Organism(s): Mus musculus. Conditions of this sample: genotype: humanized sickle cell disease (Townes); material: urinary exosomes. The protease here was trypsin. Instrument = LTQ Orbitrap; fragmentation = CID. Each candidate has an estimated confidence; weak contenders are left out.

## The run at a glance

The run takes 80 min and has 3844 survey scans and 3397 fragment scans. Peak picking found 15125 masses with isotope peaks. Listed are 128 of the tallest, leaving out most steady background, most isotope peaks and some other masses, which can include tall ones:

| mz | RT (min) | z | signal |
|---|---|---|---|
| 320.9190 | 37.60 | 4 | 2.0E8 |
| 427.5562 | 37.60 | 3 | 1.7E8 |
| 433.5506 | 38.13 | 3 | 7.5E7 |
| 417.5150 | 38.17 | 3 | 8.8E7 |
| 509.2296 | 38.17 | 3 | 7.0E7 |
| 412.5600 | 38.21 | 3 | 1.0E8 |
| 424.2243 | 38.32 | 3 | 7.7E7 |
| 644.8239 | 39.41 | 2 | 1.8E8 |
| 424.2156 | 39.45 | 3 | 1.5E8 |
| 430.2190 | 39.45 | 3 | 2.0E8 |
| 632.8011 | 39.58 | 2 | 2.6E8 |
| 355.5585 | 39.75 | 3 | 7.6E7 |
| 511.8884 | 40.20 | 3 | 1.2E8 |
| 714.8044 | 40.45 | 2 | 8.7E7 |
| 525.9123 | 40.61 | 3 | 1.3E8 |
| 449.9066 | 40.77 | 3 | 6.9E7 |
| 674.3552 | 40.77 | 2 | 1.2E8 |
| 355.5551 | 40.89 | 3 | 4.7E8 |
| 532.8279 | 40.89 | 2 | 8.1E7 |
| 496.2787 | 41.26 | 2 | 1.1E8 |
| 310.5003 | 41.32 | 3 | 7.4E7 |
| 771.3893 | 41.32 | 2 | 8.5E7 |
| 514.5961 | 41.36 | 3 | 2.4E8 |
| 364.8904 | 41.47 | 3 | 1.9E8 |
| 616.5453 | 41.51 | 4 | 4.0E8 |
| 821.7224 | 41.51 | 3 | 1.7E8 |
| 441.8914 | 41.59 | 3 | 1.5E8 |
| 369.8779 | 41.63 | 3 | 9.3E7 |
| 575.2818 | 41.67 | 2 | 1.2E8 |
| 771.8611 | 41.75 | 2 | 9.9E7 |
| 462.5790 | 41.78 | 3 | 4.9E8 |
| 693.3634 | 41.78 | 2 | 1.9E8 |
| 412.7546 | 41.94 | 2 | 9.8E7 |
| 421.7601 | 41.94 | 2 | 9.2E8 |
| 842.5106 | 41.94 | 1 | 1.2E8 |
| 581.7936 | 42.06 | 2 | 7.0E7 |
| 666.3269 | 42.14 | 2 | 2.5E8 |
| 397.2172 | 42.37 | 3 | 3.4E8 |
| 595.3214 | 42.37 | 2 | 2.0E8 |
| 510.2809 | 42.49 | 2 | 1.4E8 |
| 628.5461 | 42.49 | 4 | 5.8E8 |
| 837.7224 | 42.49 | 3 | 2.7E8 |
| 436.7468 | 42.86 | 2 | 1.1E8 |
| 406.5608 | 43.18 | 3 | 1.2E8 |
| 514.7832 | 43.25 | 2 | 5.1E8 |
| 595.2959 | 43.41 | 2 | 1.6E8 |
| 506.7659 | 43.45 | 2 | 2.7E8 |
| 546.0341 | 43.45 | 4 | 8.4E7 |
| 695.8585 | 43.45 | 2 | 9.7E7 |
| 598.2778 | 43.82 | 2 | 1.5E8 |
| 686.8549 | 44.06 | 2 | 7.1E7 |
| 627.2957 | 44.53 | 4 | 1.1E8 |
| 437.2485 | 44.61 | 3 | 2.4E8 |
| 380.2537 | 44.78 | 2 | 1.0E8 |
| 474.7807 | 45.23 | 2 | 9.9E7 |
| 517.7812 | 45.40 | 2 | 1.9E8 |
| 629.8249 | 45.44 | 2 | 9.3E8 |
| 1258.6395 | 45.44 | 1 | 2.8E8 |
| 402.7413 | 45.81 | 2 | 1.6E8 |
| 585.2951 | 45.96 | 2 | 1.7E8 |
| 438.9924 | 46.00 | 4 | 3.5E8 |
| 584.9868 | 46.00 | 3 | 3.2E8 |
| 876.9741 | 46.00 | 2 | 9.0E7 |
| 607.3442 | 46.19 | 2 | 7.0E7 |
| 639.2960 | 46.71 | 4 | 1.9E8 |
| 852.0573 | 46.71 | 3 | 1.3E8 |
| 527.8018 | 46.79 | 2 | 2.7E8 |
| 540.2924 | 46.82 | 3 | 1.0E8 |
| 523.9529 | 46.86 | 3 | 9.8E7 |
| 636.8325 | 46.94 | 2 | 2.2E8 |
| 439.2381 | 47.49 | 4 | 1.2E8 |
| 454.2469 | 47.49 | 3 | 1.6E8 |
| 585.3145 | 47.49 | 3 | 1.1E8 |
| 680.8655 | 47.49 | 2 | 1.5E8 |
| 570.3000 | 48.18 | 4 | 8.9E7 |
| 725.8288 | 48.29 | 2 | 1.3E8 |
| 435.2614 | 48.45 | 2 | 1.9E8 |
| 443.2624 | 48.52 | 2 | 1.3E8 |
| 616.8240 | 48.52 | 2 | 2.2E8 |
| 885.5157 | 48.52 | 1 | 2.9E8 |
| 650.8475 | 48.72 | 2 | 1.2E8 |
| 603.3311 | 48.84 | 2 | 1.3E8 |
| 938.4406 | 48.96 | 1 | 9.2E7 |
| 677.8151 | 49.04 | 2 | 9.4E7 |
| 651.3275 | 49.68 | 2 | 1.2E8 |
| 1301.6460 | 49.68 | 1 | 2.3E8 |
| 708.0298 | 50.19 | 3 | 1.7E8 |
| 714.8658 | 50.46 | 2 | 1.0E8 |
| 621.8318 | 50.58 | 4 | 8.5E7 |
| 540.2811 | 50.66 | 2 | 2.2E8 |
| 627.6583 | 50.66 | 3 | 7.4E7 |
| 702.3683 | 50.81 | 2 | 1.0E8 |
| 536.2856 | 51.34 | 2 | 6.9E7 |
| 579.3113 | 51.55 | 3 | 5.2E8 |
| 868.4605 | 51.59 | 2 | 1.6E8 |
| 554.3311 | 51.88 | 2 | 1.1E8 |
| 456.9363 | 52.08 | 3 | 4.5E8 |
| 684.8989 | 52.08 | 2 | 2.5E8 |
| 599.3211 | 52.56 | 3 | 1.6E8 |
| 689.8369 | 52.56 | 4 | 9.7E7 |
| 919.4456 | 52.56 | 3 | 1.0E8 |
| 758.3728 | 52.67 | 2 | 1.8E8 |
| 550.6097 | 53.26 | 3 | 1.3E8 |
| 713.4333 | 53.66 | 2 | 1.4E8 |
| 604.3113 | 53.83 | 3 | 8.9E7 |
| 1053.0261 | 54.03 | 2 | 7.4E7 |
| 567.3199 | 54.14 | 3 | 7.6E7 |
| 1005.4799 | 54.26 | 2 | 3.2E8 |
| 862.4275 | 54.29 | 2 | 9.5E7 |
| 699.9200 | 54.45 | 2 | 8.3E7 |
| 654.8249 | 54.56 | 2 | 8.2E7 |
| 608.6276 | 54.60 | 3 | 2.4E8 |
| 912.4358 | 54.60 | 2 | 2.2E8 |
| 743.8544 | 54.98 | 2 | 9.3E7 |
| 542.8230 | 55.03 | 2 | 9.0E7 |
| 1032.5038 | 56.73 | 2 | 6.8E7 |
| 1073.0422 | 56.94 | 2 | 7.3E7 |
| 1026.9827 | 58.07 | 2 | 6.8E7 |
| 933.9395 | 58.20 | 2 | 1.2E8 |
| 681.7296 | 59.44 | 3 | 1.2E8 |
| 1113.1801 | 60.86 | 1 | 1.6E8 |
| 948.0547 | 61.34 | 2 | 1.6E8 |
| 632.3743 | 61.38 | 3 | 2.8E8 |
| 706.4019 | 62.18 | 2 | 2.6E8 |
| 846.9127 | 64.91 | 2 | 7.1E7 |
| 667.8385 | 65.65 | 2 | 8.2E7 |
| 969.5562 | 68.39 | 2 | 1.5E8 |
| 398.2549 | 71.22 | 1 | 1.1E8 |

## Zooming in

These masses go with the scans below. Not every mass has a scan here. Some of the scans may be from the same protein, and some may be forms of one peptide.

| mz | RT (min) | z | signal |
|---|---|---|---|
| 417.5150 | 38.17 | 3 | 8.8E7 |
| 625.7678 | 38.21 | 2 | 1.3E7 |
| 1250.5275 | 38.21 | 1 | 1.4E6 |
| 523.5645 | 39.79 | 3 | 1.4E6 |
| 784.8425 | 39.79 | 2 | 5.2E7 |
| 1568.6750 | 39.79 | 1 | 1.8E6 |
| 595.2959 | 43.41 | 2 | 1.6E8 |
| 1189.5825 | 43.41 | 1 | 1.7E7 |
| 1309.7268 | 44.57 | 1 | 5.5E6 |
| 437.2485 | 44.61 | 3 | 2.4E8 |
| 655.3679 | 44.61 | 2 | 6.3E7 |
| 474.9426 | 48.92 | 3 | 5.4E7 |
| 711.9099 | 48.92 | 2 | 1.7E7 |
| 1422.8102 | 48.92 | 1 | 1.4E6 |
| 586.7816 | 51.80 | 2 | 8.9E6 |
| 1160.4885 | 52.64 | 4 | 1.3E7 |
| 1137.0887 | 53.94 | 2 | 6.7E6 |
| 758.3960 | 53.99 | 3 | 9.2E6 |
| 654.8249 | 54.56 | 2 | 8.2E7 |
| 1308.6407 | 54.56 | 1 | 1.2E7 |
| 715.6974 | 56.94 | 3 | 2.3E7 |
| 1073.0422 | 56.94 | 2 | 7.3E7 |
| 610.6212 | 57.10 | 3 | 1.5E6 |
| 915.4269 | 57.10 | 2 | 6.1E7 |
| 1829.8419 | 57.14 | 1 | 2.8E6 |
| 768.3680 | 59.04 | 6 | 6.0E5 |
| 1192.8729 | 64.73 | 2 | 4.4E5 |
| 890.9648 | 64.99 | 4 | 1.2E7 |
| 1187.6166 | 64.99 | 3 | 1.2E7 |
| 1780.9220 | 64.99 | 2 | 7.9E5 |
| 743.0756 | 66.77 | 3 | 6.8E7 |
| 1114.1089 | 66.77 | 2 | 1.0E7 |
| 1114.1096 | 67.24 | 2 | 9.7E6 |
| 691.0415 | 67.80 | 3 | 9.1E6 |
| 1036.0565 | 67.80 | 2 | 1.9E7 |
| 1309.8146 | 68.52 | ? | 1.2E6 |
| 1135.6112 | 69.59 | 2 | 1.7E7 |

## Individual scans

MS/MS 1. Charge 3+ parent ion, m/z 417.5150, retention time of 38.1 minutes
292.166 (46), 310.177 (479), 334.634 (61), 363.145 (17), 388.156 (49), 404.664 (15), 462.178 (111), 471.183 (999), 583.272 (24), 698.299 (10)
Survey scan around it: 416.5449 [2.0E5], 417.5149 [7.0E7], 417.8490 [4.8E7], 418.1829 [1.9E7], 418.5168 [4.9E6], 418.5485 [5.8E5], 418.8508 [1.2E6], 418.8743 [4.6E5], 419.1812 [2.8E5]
Best hit: HMHFDGTDYK
Estimated probability: 0.90
Protein: Pro-epidermal growth factor (Egf, P01132)
Labelled peaks:
292.17 y2-18
310.18 y2
334.63 b5^2
363.15 b6^2
388.16 b3-18
404.66 b7-18^2
462.18 b8-18^2
471.18 b8^2
583.27 y5
698.30 y6

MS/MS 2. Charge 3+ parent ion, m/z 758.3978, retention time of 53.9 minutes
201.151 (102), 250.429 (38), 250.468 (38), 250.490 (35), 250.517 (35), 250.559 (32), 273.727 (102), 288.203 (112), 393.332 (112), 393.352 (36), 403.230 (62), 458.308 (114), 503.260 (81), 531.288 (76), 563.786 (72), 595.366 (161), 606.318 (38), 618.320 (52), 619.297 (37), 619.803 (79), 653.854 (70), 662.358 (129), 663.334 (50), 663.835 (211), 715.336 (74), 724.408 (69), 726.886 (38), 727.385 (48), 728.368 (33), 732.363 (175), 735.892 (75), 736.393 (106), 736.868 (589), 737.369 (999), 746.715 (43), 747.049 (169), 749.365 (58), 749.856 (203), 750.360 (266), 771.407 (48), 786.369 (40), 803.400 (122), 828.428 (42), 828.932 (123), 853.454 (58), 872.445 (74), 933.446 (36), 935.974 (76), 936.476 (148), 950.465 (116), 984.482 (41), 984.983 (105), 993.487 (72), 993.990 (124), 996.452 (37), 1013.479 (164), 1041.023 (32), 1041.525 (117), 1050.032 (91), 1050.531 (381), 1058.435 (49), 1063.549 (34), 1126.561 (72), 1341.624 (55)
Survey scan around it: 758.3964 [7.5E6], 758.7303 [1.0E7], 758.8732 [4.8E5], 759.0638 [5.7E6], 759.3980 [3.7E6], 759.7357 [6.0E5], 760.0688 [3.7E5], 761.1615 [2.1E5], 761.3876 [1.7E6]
Best hit: KSC(cam)AASGPQPLLLFANSQDIR
Estimated probability: 0.90
Protein: Pro-epidermal growth factor (Egf, P01132)
Labelled peaks:
288.20 y2
403.23 y3
531.29 y4
618.32 y5
662.36 b13^2
715.34 y6-17
726.89 b14-18^2
727.39 b14-18^2 iso1
732.36 y6
735.89 b14^2
736.39 b14^2 iso1
771.41 b15^2
786.37 y7-17
803.40 y7
828.43 b16^2
933.45 y8-17
935.97 b18^2
936.48 b18^2 iso1
950.47 y8
984.48 b19-18^2
984.98 b19-17^2
993.49 b19^2
993.99 b19^2 iso1
1041.02 b20-18^2
1041.53 b20-17^2
1050.03 b20^2
1063.55 y9

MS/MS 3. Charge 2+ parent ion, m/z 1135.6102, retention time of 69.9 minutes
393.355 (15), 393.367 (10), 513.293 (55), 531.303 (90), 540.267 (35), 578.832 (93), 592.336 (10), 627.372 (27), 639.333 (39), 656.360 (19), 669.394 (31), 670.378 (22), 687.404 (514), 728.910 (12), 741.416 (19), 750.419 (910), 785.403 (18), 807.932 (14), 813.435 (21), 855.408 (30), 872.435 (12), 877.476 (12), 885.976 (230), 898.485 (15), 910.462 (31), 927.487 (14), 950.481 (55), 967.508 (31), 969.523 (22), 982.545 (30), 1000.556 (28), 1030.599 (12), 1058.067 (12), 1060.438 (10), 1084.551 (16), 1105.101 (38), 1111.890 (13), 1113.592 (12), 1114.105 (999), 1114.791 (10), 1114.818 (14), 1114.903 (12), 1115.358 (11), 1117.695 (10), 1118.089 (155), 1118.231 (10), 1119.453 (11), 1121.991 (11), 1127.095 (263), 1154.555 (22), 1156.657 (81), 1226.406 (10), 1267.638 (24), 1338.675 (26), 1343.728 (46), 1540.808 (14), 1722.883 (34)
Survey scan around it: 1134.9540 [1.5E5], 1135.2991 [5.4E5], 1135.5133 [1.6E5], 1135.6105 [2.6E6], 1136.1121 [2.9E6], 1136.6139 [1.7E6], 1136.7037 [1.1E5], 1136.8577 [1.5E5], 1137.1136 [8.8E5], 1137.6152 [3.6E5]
Best hit: unknown

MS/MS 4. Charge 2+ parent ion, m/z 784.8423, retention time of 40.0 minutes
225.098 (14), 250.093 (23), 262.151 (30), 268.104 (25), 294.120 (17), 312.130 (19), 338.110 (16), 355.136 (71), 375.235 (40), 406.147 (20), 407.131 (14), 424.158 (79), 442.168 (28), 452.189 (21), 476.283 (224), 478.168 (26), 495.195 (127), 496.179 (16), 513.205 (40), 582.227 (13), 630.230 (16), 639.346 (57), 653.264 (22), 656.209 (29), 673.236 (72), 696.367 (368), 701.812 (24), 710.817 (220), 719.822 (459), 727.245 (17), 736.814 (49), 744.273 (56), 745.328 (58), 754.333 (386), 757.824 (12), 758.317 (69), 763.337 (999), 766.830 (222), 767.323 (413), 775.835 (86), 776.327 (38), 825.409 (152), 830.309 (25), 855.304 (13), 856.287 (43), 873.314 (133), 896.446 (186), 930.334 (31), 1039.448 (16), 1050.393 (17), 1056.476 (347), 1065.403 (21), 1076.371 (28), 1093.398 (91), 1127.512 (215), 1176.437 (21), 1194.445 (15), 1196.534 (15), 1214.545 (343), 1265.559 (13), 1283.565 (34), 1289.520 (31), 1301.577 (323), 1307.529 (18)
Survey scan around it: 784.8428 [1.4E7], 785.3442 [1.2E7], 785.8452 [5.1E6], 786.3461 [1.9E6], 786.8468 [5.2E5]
Best hit: (carb)-SHSSAC(cam)AEGYTLSR
Estimated probability: 0.90
Protein: Pro-epidermal growth factor (Egf, P01132)
Labelled peaks:
225.10 int HS
250.09 b2-18
262.15 y2
268.10 b2
294.12 int HSS-18
312.13 int HSS
355.14 b3
375.24 y3
424.16 b4-18
442.17 b4
476.28 y4
495.20 b5-18
513.21 b5
639.35 y5
673.24 b6
696.37 y6
710.82 y13-18^2
719.82 y13^2
744.27 b7
775.84 parent-18^2
776.33 parent-17^2
825.41 y7
855.30 b8-18
873.31 b8
896.45 y8
930.33 b9
1039.45 y9-17
1056.48 y9
1065.40 a10
1093.40 b10
1127.51 y10
1176.44 b11-18
1194.45 b11
1196.53 y11-18
1214.55 y11
1283.57 y12-18
1289.52 b12-18
1301.58 y12
1307.53 b12

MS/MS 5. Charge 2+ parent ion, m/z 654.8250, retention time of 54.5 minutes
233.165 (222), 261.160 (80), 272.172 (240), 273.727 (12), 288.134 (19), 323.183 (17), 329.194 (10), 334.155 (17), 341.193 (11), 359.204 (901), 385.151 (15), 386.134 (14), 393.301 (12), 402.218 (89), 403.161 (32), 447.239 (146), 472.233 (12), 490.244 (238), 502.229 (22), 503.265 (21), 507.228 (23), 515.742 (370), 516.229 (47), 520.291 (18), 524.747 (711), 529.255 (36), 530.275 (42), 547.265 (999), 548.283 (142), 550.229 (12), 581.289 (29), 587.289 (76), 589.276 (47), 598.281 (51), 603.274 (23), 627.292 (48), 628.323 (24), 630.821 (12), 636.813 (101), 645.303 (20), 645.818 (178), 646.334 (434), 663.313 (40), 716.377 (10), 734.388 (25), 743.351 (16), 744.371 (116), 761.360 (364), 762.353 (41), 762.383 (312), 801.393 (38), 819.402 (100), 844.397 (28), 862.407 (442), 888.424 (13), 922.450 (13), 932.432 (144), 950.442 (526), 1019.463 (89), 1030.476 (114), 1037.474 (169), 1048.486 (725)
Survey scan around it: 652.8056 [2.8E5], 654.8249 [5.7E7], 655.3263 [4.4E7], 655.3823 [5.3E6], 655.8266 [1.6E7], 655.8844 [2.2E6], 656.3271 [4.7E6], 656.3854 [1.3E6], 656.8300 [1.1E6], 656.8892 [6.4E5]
Best hit: LFWTDVGMSPR
Estimated probability: 0.99
Protein: Pro-epidermal growth factor (Egf, P01132)
Labelled peaks:
233.17 a2
261.16 b2
272.17 y2
288.13 int WT
334.16 int FW
341.19 y3-18
359.20 y3
385.15 int WTD-18
403.16 int WTD
447.24 b3
472.23 y4-18
490.24 y4
502.23 int WTDV
515.74 y9-18^2
516.23 y9-17^2
520.29 a4
524.75 y9^2
529.26 y5-18
530.28 b4-18
547.27 y5
548.28 b4
550.23 int FWTD
589.28 y10-18^2
598.28 y10^2
628.32 y6-18
645.30 b5-18
645.82 parent-18^2
646.33 y6
663.31 b5
734.39 a6
743.35 y7-18
744.37 b6-18
761.36 y7
762.38 b6
801.39 b7-18
819.40 b7
844.40 y8-18
862.41 y8
922.45 a8
932.43 b8-18
950.44 b8
1019.46 b9-18
1030.48 y9-18
1037.47 b9
1048.49 y9

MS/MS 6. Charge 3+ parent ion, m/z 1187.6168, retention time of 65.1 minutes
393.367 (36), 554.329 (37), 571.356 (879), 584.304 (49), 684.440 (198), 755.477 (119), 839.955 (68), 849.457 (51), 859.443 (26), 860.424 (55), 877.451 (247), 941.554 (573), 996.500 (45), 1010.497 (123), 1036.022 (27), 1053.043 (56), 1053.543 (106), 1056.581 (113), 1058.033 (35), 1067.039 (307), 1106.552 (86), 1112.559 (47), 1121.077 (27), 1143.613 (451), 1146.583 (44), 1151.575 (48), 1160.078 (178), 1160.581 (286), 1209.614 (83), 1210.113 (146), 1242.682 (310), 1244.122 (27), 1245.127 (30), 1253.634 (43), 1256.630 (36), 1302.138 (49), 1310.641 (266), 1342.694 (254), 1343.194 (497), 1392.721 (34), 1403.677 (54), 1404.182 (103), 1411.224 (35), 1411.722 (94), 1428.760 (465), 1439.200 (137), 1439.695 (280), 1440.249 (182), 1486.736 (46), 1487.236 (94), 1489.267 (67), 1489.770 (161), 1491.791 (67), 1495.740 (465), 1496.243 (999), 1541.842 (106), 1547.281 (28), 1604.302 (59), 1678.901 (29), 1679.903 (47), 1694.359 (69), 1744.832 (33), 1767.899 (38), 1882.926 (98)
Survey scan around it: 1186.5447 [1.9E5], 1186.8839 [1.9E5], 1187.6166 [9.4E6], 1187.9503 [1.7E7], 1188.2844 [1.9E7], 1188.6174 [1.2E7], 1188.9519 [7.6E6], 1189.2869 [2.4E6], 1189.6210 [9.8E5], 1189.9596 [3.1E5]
Best hit: LIQNDVGHPFSLAVFEDHLWVSDWAIPSVIR
Estimated probability: 0.99
Protein: Pro-epidermal growth factor (Egf, P01132)
Labelled peaks:
554.33 y5-17
571.36 y5
584.30 b5
684.44 y6
755.48 y7
839.96 y14^2
849.46 a8
859.44 b8-18
860.42 b8-17
877.45 b8
941.55 y8
1010.50 b18^2
1056.58 y9
1058.03 b19-18^2
1067.04 b19^2
1143.61 y10
1151.58 b20-17^2
1160.08 b20^2
1160.58 b20^2 iso1
1209.61 b21^2
1210.11 b21^2 iso1
1242.68 y11
1244.12 b22-18^2
1302.14 b23-17^2
1310.64 b23^2
1342.69 y23^2
1343.19 y23^2 iso1
1392.72 b13
1403.68 b24^2
1404.18 b24^2 iso1
1411.22 y24^2
1411.72 y12-17
1428.76 y12
1439.20 b25^2
1439.70 b25^2 iso1
1486.74 b26-18^2
1487.24 b26-17^2
1489.27 y26^2
1489.77 y26^2 iso1
1491.79 b14
1495.74 b26^2
1496.24 b26^2 iso1
1541.84 y13
1678.90 y14
1679.90 y14 iso1
1767.90 b16
1882.93 b17

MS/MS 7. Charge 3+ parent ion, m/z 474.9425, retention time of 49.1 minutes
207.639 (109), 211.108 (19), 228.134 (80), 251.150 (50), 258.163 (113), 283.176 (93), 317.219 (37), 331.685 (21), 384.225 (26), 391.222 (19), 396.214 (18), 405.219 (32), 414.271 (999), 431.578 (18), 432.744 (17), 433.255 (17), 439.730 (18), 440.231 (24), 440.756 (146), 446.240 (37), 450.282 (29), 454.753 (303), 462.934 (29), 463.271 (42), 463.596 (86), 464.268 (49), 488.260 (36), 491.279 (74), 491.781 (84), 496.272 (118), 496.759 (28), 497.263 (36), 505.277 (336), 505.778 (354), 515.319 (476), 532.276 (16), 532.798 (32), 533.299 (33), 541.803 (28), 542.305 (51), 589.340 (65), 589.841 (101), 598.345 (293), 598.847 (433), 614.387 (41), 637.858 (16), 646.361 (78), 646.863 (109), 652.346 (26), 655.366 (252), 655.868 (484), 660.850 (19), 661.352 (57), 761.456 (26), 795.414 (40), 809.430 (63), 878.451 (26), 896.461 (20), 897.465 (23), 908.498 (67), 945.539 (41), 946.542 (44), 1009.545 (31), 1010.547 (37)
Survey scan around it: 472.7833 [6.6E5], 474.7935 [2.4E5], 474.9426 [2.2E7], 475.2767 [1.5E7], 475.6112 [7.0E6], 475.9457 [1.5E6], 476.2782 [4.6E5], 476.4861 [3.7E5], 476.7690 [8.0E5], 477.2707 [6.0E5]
Best hit: INLHPSFVTPGKL
Estimated probability: 0.99
Protein: Pro-epidermal growth factor (Egf, P01132)
Labelled peaks:
207.64 y4^2
211.11 b2-17
228.13 b2
251.15 int LH
258.16 y5^2
283.18 int PGK
317.22 y3
331.69 b6^2
384.23 int TPGK
396.21 b7-18^2
405.22 b7^2
414.27 y4
446.24 b8-17^2
454.75 b8^2
464.27 y9-18^2
496.27 b9-18^2
496.76 b9-17^2
505.28 b9^2
505.78 b9^2 iso1
515.32 y5
532.28 int PSFVT
532.80 y10-18^2
533.30 y10-18^2 iso1
541.80 y10^2
589.34 y11-18^2
598.35 y11^2
598.85 y11^2 iso1
614.39 y6
646.36 b12^2
646.86 b12^2 iso1
655.37 y12^2
761.46 y7
809.43 b7
908.50 b8
945.54 y9
946.54 y9 iso1
1009.55 b9
1010.55 b9 iso1

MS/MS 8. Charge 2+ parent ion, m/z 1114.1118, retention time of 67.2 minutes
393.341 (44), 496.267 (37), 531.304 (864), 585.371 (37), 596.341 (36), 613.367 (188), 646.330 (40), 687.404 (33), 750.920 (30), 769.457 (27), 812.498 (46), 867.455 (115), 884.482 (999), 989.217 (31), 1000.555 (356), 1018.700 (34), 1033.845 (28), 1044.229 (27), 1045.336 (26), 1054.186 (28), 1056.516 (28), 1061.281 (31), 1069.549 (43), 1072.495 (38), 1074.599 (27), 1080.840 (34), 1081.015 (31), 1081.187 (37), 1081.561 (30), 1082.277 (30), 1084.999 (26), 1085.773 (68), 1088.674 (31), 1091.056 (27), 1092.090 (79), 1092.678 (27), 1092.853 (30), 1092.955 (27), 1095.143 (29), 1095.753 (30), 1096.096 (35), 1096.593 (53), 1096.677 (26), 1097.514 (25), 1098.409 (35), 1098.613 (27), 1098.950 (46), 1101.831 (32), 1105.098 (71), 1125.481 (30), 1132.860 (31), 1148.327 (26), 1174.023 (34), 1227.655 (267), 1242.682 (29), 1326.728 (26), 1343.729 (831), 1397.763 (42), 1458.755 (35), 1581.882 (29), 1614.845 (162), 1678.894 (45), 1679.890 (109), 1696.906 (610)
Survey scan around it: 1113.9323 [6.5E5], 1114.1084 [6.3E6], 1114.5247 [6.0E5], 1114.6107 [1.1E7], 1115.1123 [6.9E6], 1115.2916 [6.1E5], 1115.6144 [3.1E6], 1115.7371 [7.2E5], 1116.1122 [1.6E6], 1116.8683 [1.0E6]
Best hit: RLITEGVDTLEGLALDWIGR
Estimated probability: 0.90
Protein: Pro-epidermal growth factor (Egf, P01132)
Labelled peaks:
531.30 y4
585.37 a5
596.34 b5-17
613.37 b5
646.33 y5
769.46 b7
867.46 b8-17
884.48 b8
1000.56 y9
1098.61 b10
1105.10 parent-18^2
1227.66 b11
1242.68 y11
1343.73 y12
1397.76 b13
1458.76 y13
1581.88 b15
1614.85 y15
1678.89 b16-18
1679.89 b16-17
1696.91 b16

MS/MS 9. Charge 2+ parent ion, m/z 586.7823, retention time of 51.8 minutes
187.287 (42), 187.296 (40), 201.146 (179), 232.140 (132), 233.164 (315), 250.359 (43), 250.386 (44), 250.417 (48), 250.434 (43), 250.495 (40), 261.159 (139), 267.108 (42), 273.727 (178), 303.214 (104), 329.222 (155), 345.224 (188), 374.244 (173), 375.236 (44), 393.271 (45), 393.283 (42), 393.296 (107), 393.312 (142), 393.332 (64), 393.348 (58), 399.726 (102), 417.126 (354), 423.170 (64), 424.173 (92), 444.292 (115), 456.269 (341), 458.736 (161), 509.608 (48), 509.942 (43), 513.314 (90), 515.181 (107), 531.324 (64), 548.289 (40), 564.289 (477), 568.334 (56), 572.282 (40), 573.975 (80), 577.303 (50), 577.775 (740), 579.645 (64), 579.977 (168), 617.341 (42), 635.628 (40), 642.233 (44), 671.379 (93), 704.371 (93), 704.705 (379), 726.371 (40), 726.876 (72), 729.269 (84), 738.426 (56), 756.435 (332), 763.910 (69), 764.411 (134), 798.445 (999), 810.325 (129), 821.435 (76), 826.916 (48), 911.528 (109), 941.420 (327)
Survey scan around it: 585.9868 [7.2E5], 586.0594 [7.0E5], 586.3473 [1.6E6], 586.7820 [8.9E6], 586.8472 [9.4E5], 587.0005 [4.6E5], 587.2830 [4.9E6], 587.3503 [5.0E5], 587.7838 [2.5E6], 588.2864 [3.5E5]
Best hit: C(pyrocam)IC(cam)PAGSVLGR
Estimated probability: 0.75
Protein: Pro-epidermal growth factor (Egf, P01132), if the peptide is right
Labelled peaks:
232.14 y2
345.22 y3
417.13 b3
444.29 y4
458.74 y9^2
513.31 y5-18
531.32 y5
577.78 parent-18^2
642.23 b6
729.27 b7
738.43 y8-18
756.44 y8
810.33 b8-18
941.42 b9

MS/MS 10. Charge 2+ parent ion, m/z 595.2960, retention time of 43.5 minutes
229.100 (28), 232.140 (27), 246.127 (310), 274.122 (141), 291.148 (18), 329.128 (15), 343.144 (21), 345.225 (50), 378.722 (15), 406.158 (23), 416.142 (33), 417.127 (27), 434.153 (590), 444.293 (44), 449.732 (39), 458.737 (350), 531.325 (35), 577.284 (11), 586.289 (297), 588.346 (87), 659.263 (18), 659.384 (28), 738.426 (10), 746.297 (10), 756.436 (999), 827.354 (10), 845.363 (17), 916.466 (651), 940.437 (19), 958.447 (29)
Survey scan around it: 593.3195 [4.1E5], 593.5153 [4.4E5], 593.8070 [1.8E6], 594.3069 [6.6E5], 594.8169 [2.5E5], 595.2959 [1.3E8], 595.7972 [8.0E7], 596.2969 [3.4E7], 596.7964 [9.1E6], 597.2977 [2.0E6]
Best hit: C(cam)IC(cam)PAGSVLGR
Estimated probability: 0.99
Protein: Pro-epidermal growth factor (Egf, P01132)
Labelled peaks:
232.14 y2
246.13 a2
274.12 b2
329.13 int C(cam)PA
345.23 y3
378.72 y8^2
406.16 a3
416.14 b3-18
434.15 b3
444.29 y4
449.73 y9-18^2
458.74 y9^2
531.33 y5
586.29 parent-18^2
588.35 y6
659.26 b6
659.38 y7
738.43 y8-18
746.30 b7
756.44 y8
827.35 b8-18
845.36 b8
916.47 y9
940.44 b9-18
958.45 b9

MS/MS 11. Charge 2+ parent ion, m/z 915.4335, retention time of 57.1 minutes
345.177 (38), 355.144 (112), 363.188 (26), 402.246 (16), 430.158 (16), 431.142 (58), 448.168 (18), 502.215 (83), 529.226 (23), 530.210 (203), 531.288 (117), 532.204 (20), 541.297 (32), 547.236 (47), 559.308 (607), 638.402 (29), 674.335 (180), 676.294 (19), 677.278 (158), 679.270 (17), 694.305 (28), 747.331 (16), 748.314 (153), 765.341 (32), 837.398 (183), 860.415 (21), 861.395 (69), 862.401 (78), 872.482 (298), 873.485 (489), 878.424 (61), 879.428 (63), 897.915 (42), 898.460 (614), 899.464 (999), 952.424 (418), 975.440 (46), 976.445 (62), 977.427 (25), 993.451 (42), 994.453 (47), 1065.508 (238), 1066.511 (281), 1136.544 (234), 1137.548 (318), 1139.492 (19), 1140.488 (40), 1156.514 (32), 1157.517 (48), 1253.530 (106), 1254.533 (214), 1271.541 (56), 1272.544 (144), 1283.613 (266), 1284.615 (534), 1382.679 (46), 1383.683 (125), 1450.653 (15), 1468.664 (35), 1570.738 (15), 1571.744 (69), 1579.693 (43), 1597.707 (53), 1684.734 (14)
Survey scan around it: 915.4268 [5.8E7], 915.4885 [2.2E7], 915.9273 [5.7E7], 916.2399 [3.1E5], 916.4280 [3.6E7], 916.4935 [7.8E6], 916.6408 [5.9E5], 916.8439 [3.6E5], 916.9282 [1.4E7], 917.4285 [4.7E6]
Best hit: QMGMVFALDYDPVESK
Estimated probability: 0.90
Protein: Pro-epidermal growth factor (Egf, P01132)
Labelled peaks:
345.18 y3-18
363.19 y3
430.16 b4-18
431.14 b4-17
448.17 b4
529.23 b5-18
530.21 b5-17
541.30 y5-18
547.24 b5
559.31 y5
674.34 y6
676.29 b6-18
677.28 b6-17
694.31 b6
747.33 b7-18
748.31 b7-17
765.34 b7
837.40 y7
860.42 b8-18
861.40 b8-17
878.42 b8
879.43 b8 iso1
952.42 y8
975.44 b9-18
993.45 b9
994.45 b9 iso1
1065.51 y9
1066.51 y9 iso1
1136.54 y10
1137.55 y10 iso1
1139.49 b10-17
1156.51 b10
1253.53 b11-18
1271.54 b11
1283.61 y11
1382.68 y12
1570.74 y14

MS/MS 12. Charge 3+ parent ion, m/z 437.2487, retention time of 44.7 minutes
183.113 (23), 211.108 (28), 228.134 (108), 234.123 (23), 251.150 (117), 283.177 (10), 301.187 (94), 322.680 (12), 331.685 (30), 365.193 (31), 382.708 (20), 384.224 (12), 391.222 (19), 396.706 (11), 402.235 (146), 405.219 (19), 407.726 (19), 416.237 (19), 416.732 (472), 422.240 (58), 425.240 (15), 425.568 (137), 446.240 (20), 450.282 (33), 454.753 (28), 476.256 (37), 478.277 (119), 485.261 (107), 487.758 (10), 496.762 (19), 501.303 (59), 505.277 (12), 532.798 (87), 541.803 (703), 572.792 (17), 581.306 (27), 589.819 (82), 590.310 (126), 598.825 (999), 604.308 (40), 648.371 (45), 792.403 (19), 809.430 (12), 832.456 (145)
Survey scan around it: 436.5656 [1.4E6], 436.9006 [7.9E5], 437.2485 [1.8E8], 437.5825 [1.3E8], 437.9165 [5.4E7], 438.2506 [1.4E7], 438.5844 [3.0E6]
Compared with scan 7, this peptide measures about 113.08 Da lighter. The peaks in common include scan 7's b2, b6^2, b7, b7^2, b8^2 and b9^2. Shifted by that mass: scan 7's y4 to 301.19 (y3 here), y5 to 402.24 (y4 here), y6 to 501.30 (y5 here), y7 to 648.37 (y6 here), y9 to 832.46 (y8 here).
Best hit: INLHPSFVTPGK
Estimated probability: 0.99
Protein: Pro-epidermal growth factor (Egf, P01132)
Labelled peaks:
211.11 b2-17
228.13 b2
251.15 int LH
283.18 y3-18
301.19 y3
322.68 b6-18^2
331.69 b6^2
365.19 int NLH
384.22 y4-18
396.71 b7-17^2
402.24 y4
405.22 b7^2
407.73 y8-18^2
416.73 y8^2
446.24 b8-17^2
450.28 a4
454.75 b8^2
476.26 y9-18^2
478.28 b4
485.26 y9^2
496.76 b9-17^2
501.30 y5
505.28 b9^2
532.80 y10-18^2
541.80 y10^2
589.82 y11-18^2
590.31 y11-17^2
598.83 y11^2
648.37 y6
792.40 b7-17
809.43 b7
832.46 y8

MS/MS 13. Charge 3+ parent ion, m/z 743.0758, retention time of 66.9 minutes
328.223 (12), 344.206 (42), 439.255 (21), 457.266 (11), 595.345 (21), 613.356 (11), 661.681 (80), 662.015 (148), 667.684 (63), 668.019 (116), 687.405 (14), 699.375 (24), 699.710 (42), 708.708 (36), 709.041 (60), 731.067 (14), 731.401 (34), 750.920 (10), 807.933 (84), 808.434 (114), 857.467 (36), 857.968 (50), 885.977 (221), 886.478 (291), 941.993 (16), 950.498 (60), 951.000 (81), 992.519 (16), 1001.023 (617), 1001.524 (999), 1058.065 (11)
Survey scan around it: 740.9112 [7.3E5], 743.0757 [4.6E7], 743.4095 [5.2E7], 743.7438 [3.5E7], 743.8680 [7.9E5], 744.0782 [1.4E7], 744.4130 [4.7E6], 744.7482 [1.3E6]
Best hit: LITEGVDTLEGLALDWIGRR
Estimated probability: 0.90
Protein: Pro-epidermal growth factor (Egf, P01132)
Labelled peaks:
328.22 b3
344.21 y5^2
439.26 b4-18
457.27 b4
595.35 b6-18
613.36 b6
667.68 y18^3
668.02 y18^3 iso1
687.41 y5
807.93 y14^2
808.43 y14^2 iso1
857.47 y15^2
857.97 y15^2 iso1
885.98 y16^2
886.48 y16^2 iso1
941.99 y17-17^2
950.50 y17^2
951.00 y17^2 iso1
992.52 y18-17^2
1001.02 y18^2
1001.52 y18^2 iso1

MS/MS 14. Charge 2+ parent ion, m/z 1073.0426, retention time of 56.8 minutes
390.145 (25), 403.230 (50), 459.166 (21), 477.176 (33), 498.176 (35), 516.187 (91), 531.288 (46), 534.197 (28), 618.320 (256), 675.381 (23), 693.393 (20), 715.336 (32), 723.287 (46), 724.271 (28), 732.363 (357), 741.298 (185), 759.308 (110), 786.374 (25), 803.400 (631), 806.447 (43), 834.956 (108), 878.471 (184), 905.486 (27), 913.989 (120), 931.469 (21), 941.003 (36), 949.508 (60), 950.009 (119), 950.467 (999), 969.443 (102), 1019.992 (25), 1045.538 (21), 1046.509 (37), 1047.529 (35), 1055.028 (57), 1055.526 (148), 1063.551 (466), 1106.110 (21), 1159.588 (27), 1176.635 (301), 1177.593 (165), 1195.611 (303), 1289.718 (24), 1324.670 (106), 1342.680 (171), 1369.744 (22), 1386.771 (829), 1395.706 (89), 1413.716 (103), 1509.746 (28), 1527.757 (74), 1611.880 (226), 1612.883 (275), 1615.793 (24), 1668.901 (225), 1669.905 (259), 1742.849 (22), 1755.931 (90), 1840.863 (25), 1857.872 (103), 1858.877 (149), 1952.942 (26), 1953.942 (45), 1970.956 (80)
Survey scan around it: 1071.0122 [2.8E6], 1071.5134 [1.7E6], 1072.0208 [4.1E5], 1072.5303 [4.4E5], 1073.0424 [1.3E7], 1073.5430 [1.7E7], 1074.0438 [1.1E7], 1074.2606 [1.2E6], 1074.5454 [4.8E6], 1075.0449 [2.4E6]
Compared with scan 2, this peptide measures about 128.10 Da lighter. Recurring here: that scan's y3, y4, y5, y6, y7, y8 and y9.
Best hit: SC(cam)AASGPQPLLLFANSQDIR
Estimated probability: 0.99
Protein: Pro-epidermal growth factor (Egf, P01132)
Labelled peaks:
390.15 b4
403.23 y3
459.17 b5-18
477.18 b5
516.19 b6-18
531.29 y4
534.20 b6
618.32 y5
715.34 y6-17
732.36 y6
741.30 b8-18
759.31 b8
786.37 y7-17
803.40 y7
806.45 y14^2
834.96 y15^2
878.47 y16^2
913.99 y17^2
941.00 y18-17^2
949.51 y18^2
950.01 y18^2 iso1
950.47 y8
969.44 b10
1045.54 y9-18
1063.55 y9
1176.64 y10
1177.59 b12-18
1195.61 b12
1289.72 y11
1324.67 b13-18
1342.68 b13
1369.74 y12-17
1386.77 y12
1395.71 b14-18
1413.72 b14
1509.75 b15-18
1527.76 b15
1611.88 y14
1612.88 y14 iso1
1668.90 y15
1669.91 y15 iso1
1742.85 b17
1755.93 y16
1840.86 b18-17
1857.87 b18
1858.88 b18 iso1
1952.94 b19-18
1953.94 b19-17
1970.96 b19

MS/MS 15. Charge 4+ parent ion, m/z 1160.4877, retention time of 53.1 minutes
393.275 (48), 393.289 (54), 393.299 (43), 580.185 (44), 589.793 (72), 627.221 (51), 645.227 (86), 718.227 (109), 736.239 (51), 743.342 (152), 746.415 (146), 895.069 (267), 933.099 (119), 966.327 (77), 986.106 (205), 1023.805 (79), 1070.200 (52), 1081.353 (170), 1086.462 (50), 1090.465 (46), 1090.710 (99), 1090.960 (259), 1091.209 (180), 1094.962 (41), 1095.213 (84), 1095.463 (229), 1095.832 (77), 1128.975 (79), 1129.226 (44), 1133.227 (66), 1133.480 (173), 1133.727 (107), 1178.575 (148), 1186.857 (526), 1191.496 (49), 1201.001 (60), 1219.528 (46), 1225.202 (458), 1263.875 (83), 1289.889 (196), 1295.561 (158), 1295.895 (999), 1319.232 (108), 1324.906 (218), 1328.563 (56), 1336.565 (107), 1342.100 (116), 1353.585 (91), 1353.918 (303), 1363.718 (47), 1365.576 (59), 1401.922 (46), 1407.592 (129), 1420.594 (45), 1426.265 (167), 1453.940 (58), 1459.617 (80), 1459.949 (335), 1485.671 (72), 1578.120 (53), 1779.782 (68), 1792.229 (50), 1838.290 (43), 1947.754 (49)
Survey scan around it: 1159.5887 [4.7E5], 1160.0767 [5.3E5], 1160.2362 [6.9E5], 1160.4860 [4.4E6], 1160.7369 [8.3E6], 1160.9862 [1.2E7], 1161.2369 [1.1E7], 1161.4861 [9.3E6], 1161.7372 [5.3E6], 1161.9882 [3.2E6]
Best hit: TC(cam)TGC(cam)SSPDN(deam)GGC(cam)SQIC(cam)LPLRPGSWEC(cam)DC(cam)FPGYDLQSDRK
Estimated probability: 0.80
Next best: TC(cam)TGC(cam)SSPDNGGC(cam)SQIC(cam)LPLRPGSWEC(cam)DC(cam)FPGYDLQSDRK as its M+1 isotope 0.05
The 1 Da shift has two readings: isotope or deamidation.
Protein: Pro-epidermal growth factor (Egf, P01132)
Labelled peaks, taking the likeliest candidate:
580.19 b5
589.79 y10^2
736.24 b7-18
743.34 y12^2
746.42 y6
895.07 y22^3
966.33 b9
986.11 y24^3
1023.81 y25^3
1081.35 b10
1095.21 y38^4
1095.46 y38^4 iso1
1178.58 y10
1186.86 y30^3
1225.20 y31^3
1295.90 y33^3
1324.91 y34^3
1342.10 y22^2
1353.92 y35^3
1426.27 y37^3
1459.95 y38^3
1485.67 y12
1779.78 y30^2

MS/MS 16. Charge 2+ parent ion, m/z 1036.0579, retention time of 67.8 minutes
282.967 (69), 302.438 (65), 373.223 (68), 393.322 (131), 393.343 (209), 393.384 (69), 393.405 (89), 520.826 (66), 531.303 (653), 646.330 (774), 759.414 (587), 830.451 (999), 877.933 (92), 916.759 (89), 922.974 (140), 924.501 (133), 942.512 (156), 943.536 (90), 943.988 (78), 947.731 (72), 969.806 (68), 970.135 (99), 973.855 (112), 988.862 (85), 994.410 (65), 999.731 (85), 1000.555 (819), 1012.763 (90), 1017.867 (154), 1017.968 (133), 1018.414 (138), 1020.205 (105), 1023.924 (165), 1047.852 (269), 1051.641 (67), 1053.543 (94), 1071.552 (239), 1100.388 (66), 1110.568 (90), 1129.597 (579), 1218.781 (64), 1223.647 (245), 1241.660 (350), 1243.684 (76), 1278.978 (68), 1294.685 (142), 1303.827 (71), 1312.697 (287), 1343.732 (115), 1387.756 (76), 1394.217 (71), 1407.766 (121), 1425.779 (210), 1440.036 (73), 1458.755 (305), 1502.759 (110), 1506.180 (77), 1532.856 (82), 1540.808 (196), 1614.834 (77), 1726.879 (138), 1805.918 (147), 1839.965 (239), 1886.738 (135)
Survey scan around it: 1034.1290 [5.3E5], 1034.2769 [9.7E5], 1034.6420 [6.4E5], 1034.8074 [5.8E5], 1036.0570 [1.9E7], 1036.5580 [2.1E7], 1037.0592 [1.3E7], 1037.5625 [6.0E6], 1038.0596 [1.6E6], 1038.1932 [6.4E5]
Against scan 8, the neutral mass is about 156.11 Da lighter. Shared peaks include scan 8's y4, y5, y9, y12, y13 and y15. Moved by the same mass: scan 8's b10 to 942.51 (b9 here), b11 to 1071.55 (b10 here), b13 to 1241.66 (b12 here), b15 to 1425.78 (b14 here), b16 to 1540.81 (b15 here).
Best hit: LITEGVDTLEGLALDWIGR
Estimated probability: 0.99
Protein: Pro-epidermal growth factor (Egf, P01132)
Labelled peaks:
531.30 y4
646.33 y5
759.41 y6
830.45 y7
922.97 y17^2
924.50 b9-18
942.51 b9
943.54 y8
1000.56 y9
1053.54 b10-18
1071.55 b10
1110.57 b11-18
1129.60 y10
1223.65 b12-18
1241.66 b12
1294.69 b13-18
1312.70 b13
1343.73 y12
1407.77 b14-18
1425.78 b14
1458.76 y13
1540.81 b15
1614.83 y15
1726.88 b16
1839.97 b17

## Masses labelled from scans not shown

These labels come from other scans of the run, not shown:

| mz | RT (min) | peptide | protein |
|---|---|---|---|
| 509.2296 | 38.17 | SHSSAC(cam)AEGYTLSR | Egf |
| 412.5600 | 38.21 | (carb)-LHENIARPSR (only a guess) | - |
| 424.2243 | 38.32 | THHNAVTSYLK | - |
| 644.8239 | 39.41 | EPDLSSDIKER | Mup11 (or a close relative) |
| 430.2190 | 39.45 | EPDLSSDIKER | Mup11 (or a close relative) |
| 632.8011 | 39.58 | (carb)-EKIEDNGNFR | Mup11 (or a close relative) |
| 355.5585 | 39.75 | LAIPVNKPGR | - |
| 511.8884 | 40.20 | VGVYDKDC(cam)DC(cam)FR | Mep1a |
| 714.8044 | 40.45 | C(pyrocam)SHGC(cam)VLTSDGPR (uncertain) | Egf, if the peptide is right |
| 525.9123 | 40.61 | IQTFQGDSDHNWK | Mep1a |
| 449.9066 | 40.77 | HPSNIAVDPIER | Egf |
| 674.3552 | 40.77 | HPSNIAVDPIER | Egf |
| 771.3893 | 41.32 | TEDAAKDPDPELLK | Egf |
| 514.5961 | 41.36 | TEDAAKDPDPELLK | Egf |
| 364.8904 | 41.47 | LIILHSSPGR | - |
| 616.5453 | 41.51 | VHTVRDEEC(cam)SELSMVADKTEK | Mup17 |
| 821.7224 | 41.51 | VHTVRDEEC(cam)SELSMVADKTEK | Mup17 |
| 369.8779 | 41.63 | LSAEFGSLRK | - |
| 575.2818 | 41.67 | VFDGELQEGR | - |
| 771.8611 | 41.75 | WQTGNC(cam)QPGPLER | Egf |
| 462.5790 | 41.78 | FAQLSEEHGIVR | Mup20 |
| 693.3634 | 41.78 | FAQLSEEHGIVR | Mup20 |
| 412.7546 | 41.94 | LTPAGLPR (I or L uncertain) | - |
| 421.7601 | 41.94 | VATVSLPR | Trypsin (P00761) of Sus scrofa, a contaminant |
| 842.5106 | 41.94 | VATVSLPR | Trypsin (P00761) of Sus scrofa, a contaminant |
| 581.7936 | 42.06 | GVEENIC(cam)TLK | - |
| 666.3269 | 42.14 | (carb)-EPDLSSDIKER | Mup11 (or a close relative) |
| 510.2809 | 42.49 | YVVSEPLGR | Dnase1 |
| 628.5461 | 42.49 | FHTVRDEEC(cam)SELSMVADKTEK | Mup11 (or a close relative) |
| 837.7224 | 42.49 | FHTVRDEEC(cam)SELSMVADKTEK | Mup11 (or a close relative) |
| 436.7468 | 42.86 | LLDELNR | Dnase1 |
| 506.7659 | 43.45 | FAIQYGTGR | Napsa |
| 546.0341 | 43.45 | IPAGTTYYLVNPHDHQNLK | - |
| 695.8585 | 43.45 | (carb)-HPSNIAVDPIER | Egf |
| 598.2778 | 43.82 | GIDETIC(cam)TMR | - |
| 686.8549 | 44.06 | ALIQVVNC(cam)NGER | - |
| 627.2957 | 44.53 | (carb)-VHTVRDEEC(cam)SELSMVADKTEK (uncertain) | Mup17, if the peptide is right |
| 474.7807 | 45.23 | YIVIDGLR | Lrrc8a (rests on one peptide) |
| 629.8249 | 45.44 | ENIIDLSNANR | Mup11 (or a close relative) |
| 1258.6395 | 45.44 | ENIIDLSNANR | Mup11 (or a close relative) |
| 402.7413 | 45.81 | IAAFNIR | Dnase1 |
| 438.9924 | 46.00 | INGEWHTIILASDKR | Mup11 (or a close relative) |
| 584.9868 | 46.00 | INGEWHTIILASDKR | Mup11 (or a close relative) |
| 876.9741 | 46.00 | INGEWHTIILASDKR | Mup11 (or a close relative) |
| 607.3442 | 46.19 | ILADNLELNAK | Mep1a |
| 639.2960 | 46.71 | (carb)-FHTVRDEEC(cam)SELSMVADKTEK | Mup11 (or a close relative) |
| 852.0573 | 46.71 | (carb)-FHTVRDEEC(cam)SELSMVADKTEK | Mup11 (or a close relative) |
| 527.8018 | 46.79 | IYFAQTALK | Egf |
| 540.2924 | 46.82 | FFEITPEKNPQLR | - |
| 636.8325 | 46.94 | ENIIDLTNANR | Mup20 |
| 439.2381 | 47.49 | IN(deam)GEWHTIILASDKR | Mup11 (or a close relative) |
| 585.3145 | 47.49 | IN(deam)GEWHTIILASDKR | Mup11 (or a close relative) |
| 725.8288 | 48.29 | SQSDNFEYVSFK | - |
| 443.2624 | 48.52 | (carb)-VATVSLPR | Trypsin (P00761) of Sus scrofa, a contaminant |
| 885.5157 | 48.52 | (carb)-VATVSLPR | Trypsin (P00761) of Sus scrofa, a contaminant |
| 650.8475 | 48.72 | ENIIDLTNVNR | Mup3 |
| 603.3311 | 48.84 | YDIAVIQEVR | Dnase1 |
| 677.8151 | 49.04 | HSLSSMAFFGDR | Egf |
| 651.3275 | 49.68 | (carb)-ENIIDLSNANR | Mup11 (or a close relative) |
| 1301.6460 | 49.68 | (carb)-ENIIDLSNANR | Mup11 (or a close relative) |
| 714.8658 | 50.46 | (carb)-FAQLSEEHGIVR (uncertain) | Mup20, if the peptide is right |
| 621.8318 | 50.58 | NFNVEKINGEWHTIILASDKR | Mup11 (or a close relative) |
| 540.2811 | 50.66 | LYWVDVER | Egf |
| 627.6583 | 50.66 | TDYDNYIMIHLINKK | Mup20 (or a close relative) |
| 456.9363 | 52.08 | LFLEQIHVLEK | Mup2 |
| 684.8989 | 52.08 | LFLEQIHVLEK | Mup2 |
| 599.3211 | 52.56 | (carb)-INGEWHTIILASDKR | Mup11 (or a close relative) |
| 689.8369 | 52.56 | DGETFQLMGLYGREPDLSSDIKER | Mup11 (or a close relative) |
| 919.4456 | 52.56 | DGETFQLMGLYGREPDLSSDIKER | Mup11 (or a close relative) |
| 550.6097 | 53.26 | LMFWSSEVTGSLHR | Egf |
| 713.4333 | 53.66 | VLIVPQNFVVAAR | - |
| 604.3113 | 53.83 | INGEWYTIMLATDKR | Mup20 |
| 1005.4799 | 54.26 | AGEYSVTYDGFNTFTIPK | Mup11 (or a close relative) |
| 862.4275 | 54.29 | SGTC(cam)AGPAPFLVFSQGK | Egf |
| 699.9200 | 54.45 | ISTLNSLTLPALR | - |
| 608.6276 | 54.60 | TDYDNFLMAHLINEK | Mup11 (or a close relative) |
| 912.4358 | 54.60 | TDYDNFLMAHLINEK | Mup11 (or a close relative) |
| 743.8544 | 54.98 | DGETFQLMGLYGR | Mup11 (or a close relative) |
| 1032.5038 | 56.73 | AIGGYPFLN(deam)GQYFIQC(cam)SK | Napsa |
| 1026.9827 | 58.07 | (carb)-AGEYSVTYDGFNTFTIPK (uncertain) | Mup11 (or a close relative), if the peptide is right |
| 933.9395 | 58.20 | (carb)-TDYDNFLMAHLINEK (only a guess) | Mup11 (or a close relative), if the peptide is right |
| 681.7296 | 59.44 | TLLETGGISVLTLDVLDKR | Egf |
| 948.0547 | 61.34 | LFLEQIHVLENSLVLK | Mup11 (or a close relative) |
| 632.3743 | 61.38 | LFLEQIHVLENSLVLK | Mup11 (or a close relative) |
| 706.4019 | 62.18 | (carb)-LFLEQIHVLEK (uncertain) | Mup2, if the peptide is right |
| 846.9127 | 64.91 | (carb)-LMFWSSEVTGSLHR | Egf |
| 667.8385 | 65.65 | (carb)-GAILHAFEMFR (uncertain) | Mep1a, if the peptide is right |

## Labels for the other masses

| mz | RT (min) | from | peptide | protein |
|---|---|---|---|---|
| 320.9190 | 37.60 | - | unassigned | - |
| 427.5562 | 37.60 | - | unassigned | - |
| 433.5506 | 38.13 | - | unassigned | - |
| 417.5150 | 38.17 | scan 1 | HMHFDGTDYK | Egf |
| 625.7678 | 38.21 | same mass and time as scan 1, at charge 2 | HMHFDGTDYK | Egf |
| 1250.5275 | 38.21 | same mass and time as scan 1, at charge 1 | HMHFDGTDYK | Egf |
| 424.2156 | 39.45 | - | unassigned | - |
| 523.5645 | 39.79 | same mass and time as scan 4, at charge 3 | (carb)-SHSSAC(cam)AEGYTLSR | Egf |
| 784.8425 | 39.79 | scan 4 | (carb)-SHSSAC(cam)AEGYTLSR | Egf |
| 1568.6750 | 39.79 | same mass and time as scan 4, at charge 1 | (carb)-SHSSAC(cam)AEGYTLSR | Egf |
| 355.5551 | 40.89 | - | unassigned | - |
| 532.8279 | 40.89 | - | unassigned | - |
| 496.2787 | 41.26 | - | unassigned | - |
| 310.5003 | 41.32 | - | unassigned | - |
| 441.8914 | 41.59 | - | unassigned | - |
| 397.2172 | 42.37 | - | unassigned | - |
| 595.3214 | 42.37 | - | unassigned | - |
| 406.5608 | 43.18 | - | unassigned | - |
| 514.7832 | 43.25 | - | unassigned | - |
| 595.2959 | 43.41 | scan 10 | C(cam)IC(cam)PAGSVLGR | Egf |
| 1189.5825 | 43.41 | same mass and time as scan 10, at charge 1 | C(cam)IC(cam)PAGSVLGR | Egf |
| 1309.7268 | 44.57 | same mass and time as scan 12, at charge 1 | INLHPSFVTPGK | Egf |
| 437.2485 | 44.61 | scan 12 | INLHPSFVTPGK | Egf |
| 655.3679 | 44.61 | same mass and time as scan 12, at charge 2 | INLHPSFVTPGK | Egf |
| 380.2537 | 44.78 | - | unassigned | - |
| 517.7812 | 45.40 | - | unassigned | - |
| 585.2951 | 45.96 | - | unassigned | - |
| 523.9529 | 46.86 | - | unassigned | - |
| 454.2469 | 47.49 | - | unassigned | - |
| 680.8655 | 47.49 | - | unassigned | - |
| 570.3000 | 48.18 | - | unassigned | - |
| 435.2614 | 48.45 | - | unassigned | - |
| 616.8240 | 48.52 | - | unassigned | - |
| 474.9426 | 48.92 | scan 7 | INLHPSFVTPGKL | Egf |
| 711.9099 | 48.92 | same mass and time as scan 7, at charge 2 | INLHPSFVTPGKL | Egf |
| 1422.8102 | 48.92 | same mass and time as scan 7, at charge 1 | INLHPSFVTPGKL | Egf |
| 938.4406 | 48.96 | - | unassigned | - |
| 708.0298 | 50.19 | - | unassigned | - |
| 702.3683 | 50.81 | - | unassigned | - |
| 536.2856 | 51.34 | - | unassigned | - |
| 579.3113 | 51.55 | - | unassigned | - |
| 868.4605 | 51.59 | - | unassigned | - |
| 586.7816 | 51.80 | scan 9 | C(pyrocam)IC(cam)PAGSVLGR (uncertain) | Egf, if the peptide is right |
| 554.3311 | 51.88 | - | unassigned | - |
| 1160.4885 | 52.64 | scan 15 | TC(cam)TGC(cam)SSPDN(deam)GGC(cam)SQIC(cam)LPLRPGSWEC(cam)DC(cam)FPGYDLQSDRK (uncertain) | Egf |
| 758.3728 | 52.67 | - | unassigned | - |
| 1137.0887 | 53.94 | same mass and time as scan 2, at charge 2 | KSC(cam)AASGPQPLLLFANSQDIR | Egf |
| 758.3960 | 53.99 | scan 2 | KSC(cam)AASGPQPLLLFANSQDIR | Egf |
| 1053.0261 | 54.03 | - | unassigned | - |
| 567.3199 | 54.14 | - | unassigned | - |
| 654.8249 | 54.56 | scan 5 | LFWTDVGMSPR | Egf |
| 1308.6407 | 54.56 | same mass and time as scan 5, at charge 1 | LFWTDVGMSPR | Egf |
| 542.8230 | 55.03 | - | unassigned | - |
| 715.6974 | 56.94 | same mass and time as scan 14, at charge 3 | SC(cam)AASGPQPLLLFANSQDIR | Egf |
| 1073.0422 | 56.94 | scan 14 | SC(cam)AASGPQPLLLFANSQDIR | Egf |
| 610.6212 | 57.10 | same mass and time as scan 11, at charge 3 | QMGMVFALDYDPVESK | Egf |
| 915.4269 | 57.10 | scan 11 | QMGMVFALDYDPVESK | Egf |
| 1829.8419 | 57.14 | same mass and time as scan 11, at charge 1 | QMGMVFALDYDPVESK | Egf |
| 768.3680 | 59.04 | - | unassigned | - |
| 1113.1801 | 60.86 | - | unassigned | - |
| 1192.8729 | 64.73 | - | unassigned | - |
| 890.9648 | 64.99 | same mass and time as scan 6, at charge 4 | LIQNDVGHPFSLAVFEDHLWVSDWAIPSVIR | Egf |
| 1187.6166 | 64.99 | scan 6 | LIQNDVGHPFSLAVFEDHLWVSDWAIPSVIR | Egf |
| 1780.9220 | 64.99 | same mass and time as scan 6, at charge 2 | LIQNDVGHPFSLAVFEDHLWVSDWAIPSVIR | Egf |
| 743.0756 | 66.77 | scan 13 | LITEGVDTLEGLALDWIGRR | Egf |
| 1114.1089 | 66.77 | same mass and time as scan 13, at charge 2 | LITEGVDTLEGLALDWIGRR | Egf |
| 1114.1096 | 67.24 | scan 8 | RLITEGVDTLEGLALDWIGR | Egf |
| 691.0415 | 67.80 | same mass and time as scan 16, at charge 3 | LITEGVDTLEGLALDWIGR | Egf |
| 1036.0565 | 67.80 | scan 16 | LITEGVDTLEGLALDWIGR | Egf |
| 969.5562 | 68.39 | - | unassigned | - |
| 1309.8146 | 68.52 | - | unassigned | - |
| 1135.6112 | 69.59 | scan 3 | unassigned | - |
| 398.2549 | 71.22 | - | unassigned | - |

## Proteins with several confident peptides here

- Scans 1, 2, 4, 5, 6, 7, 8, 10, 11, 12, 13, 14, 15 and 16: 14 peptides of Pro-epidermal growth factor (Egf, P01132). These scans cover residues 289-301, 342-355, 427-437, 441-510, 516-531, 554-574, 618-628 and 685-715 of its 1217 residues. Scan 9 may belong here too.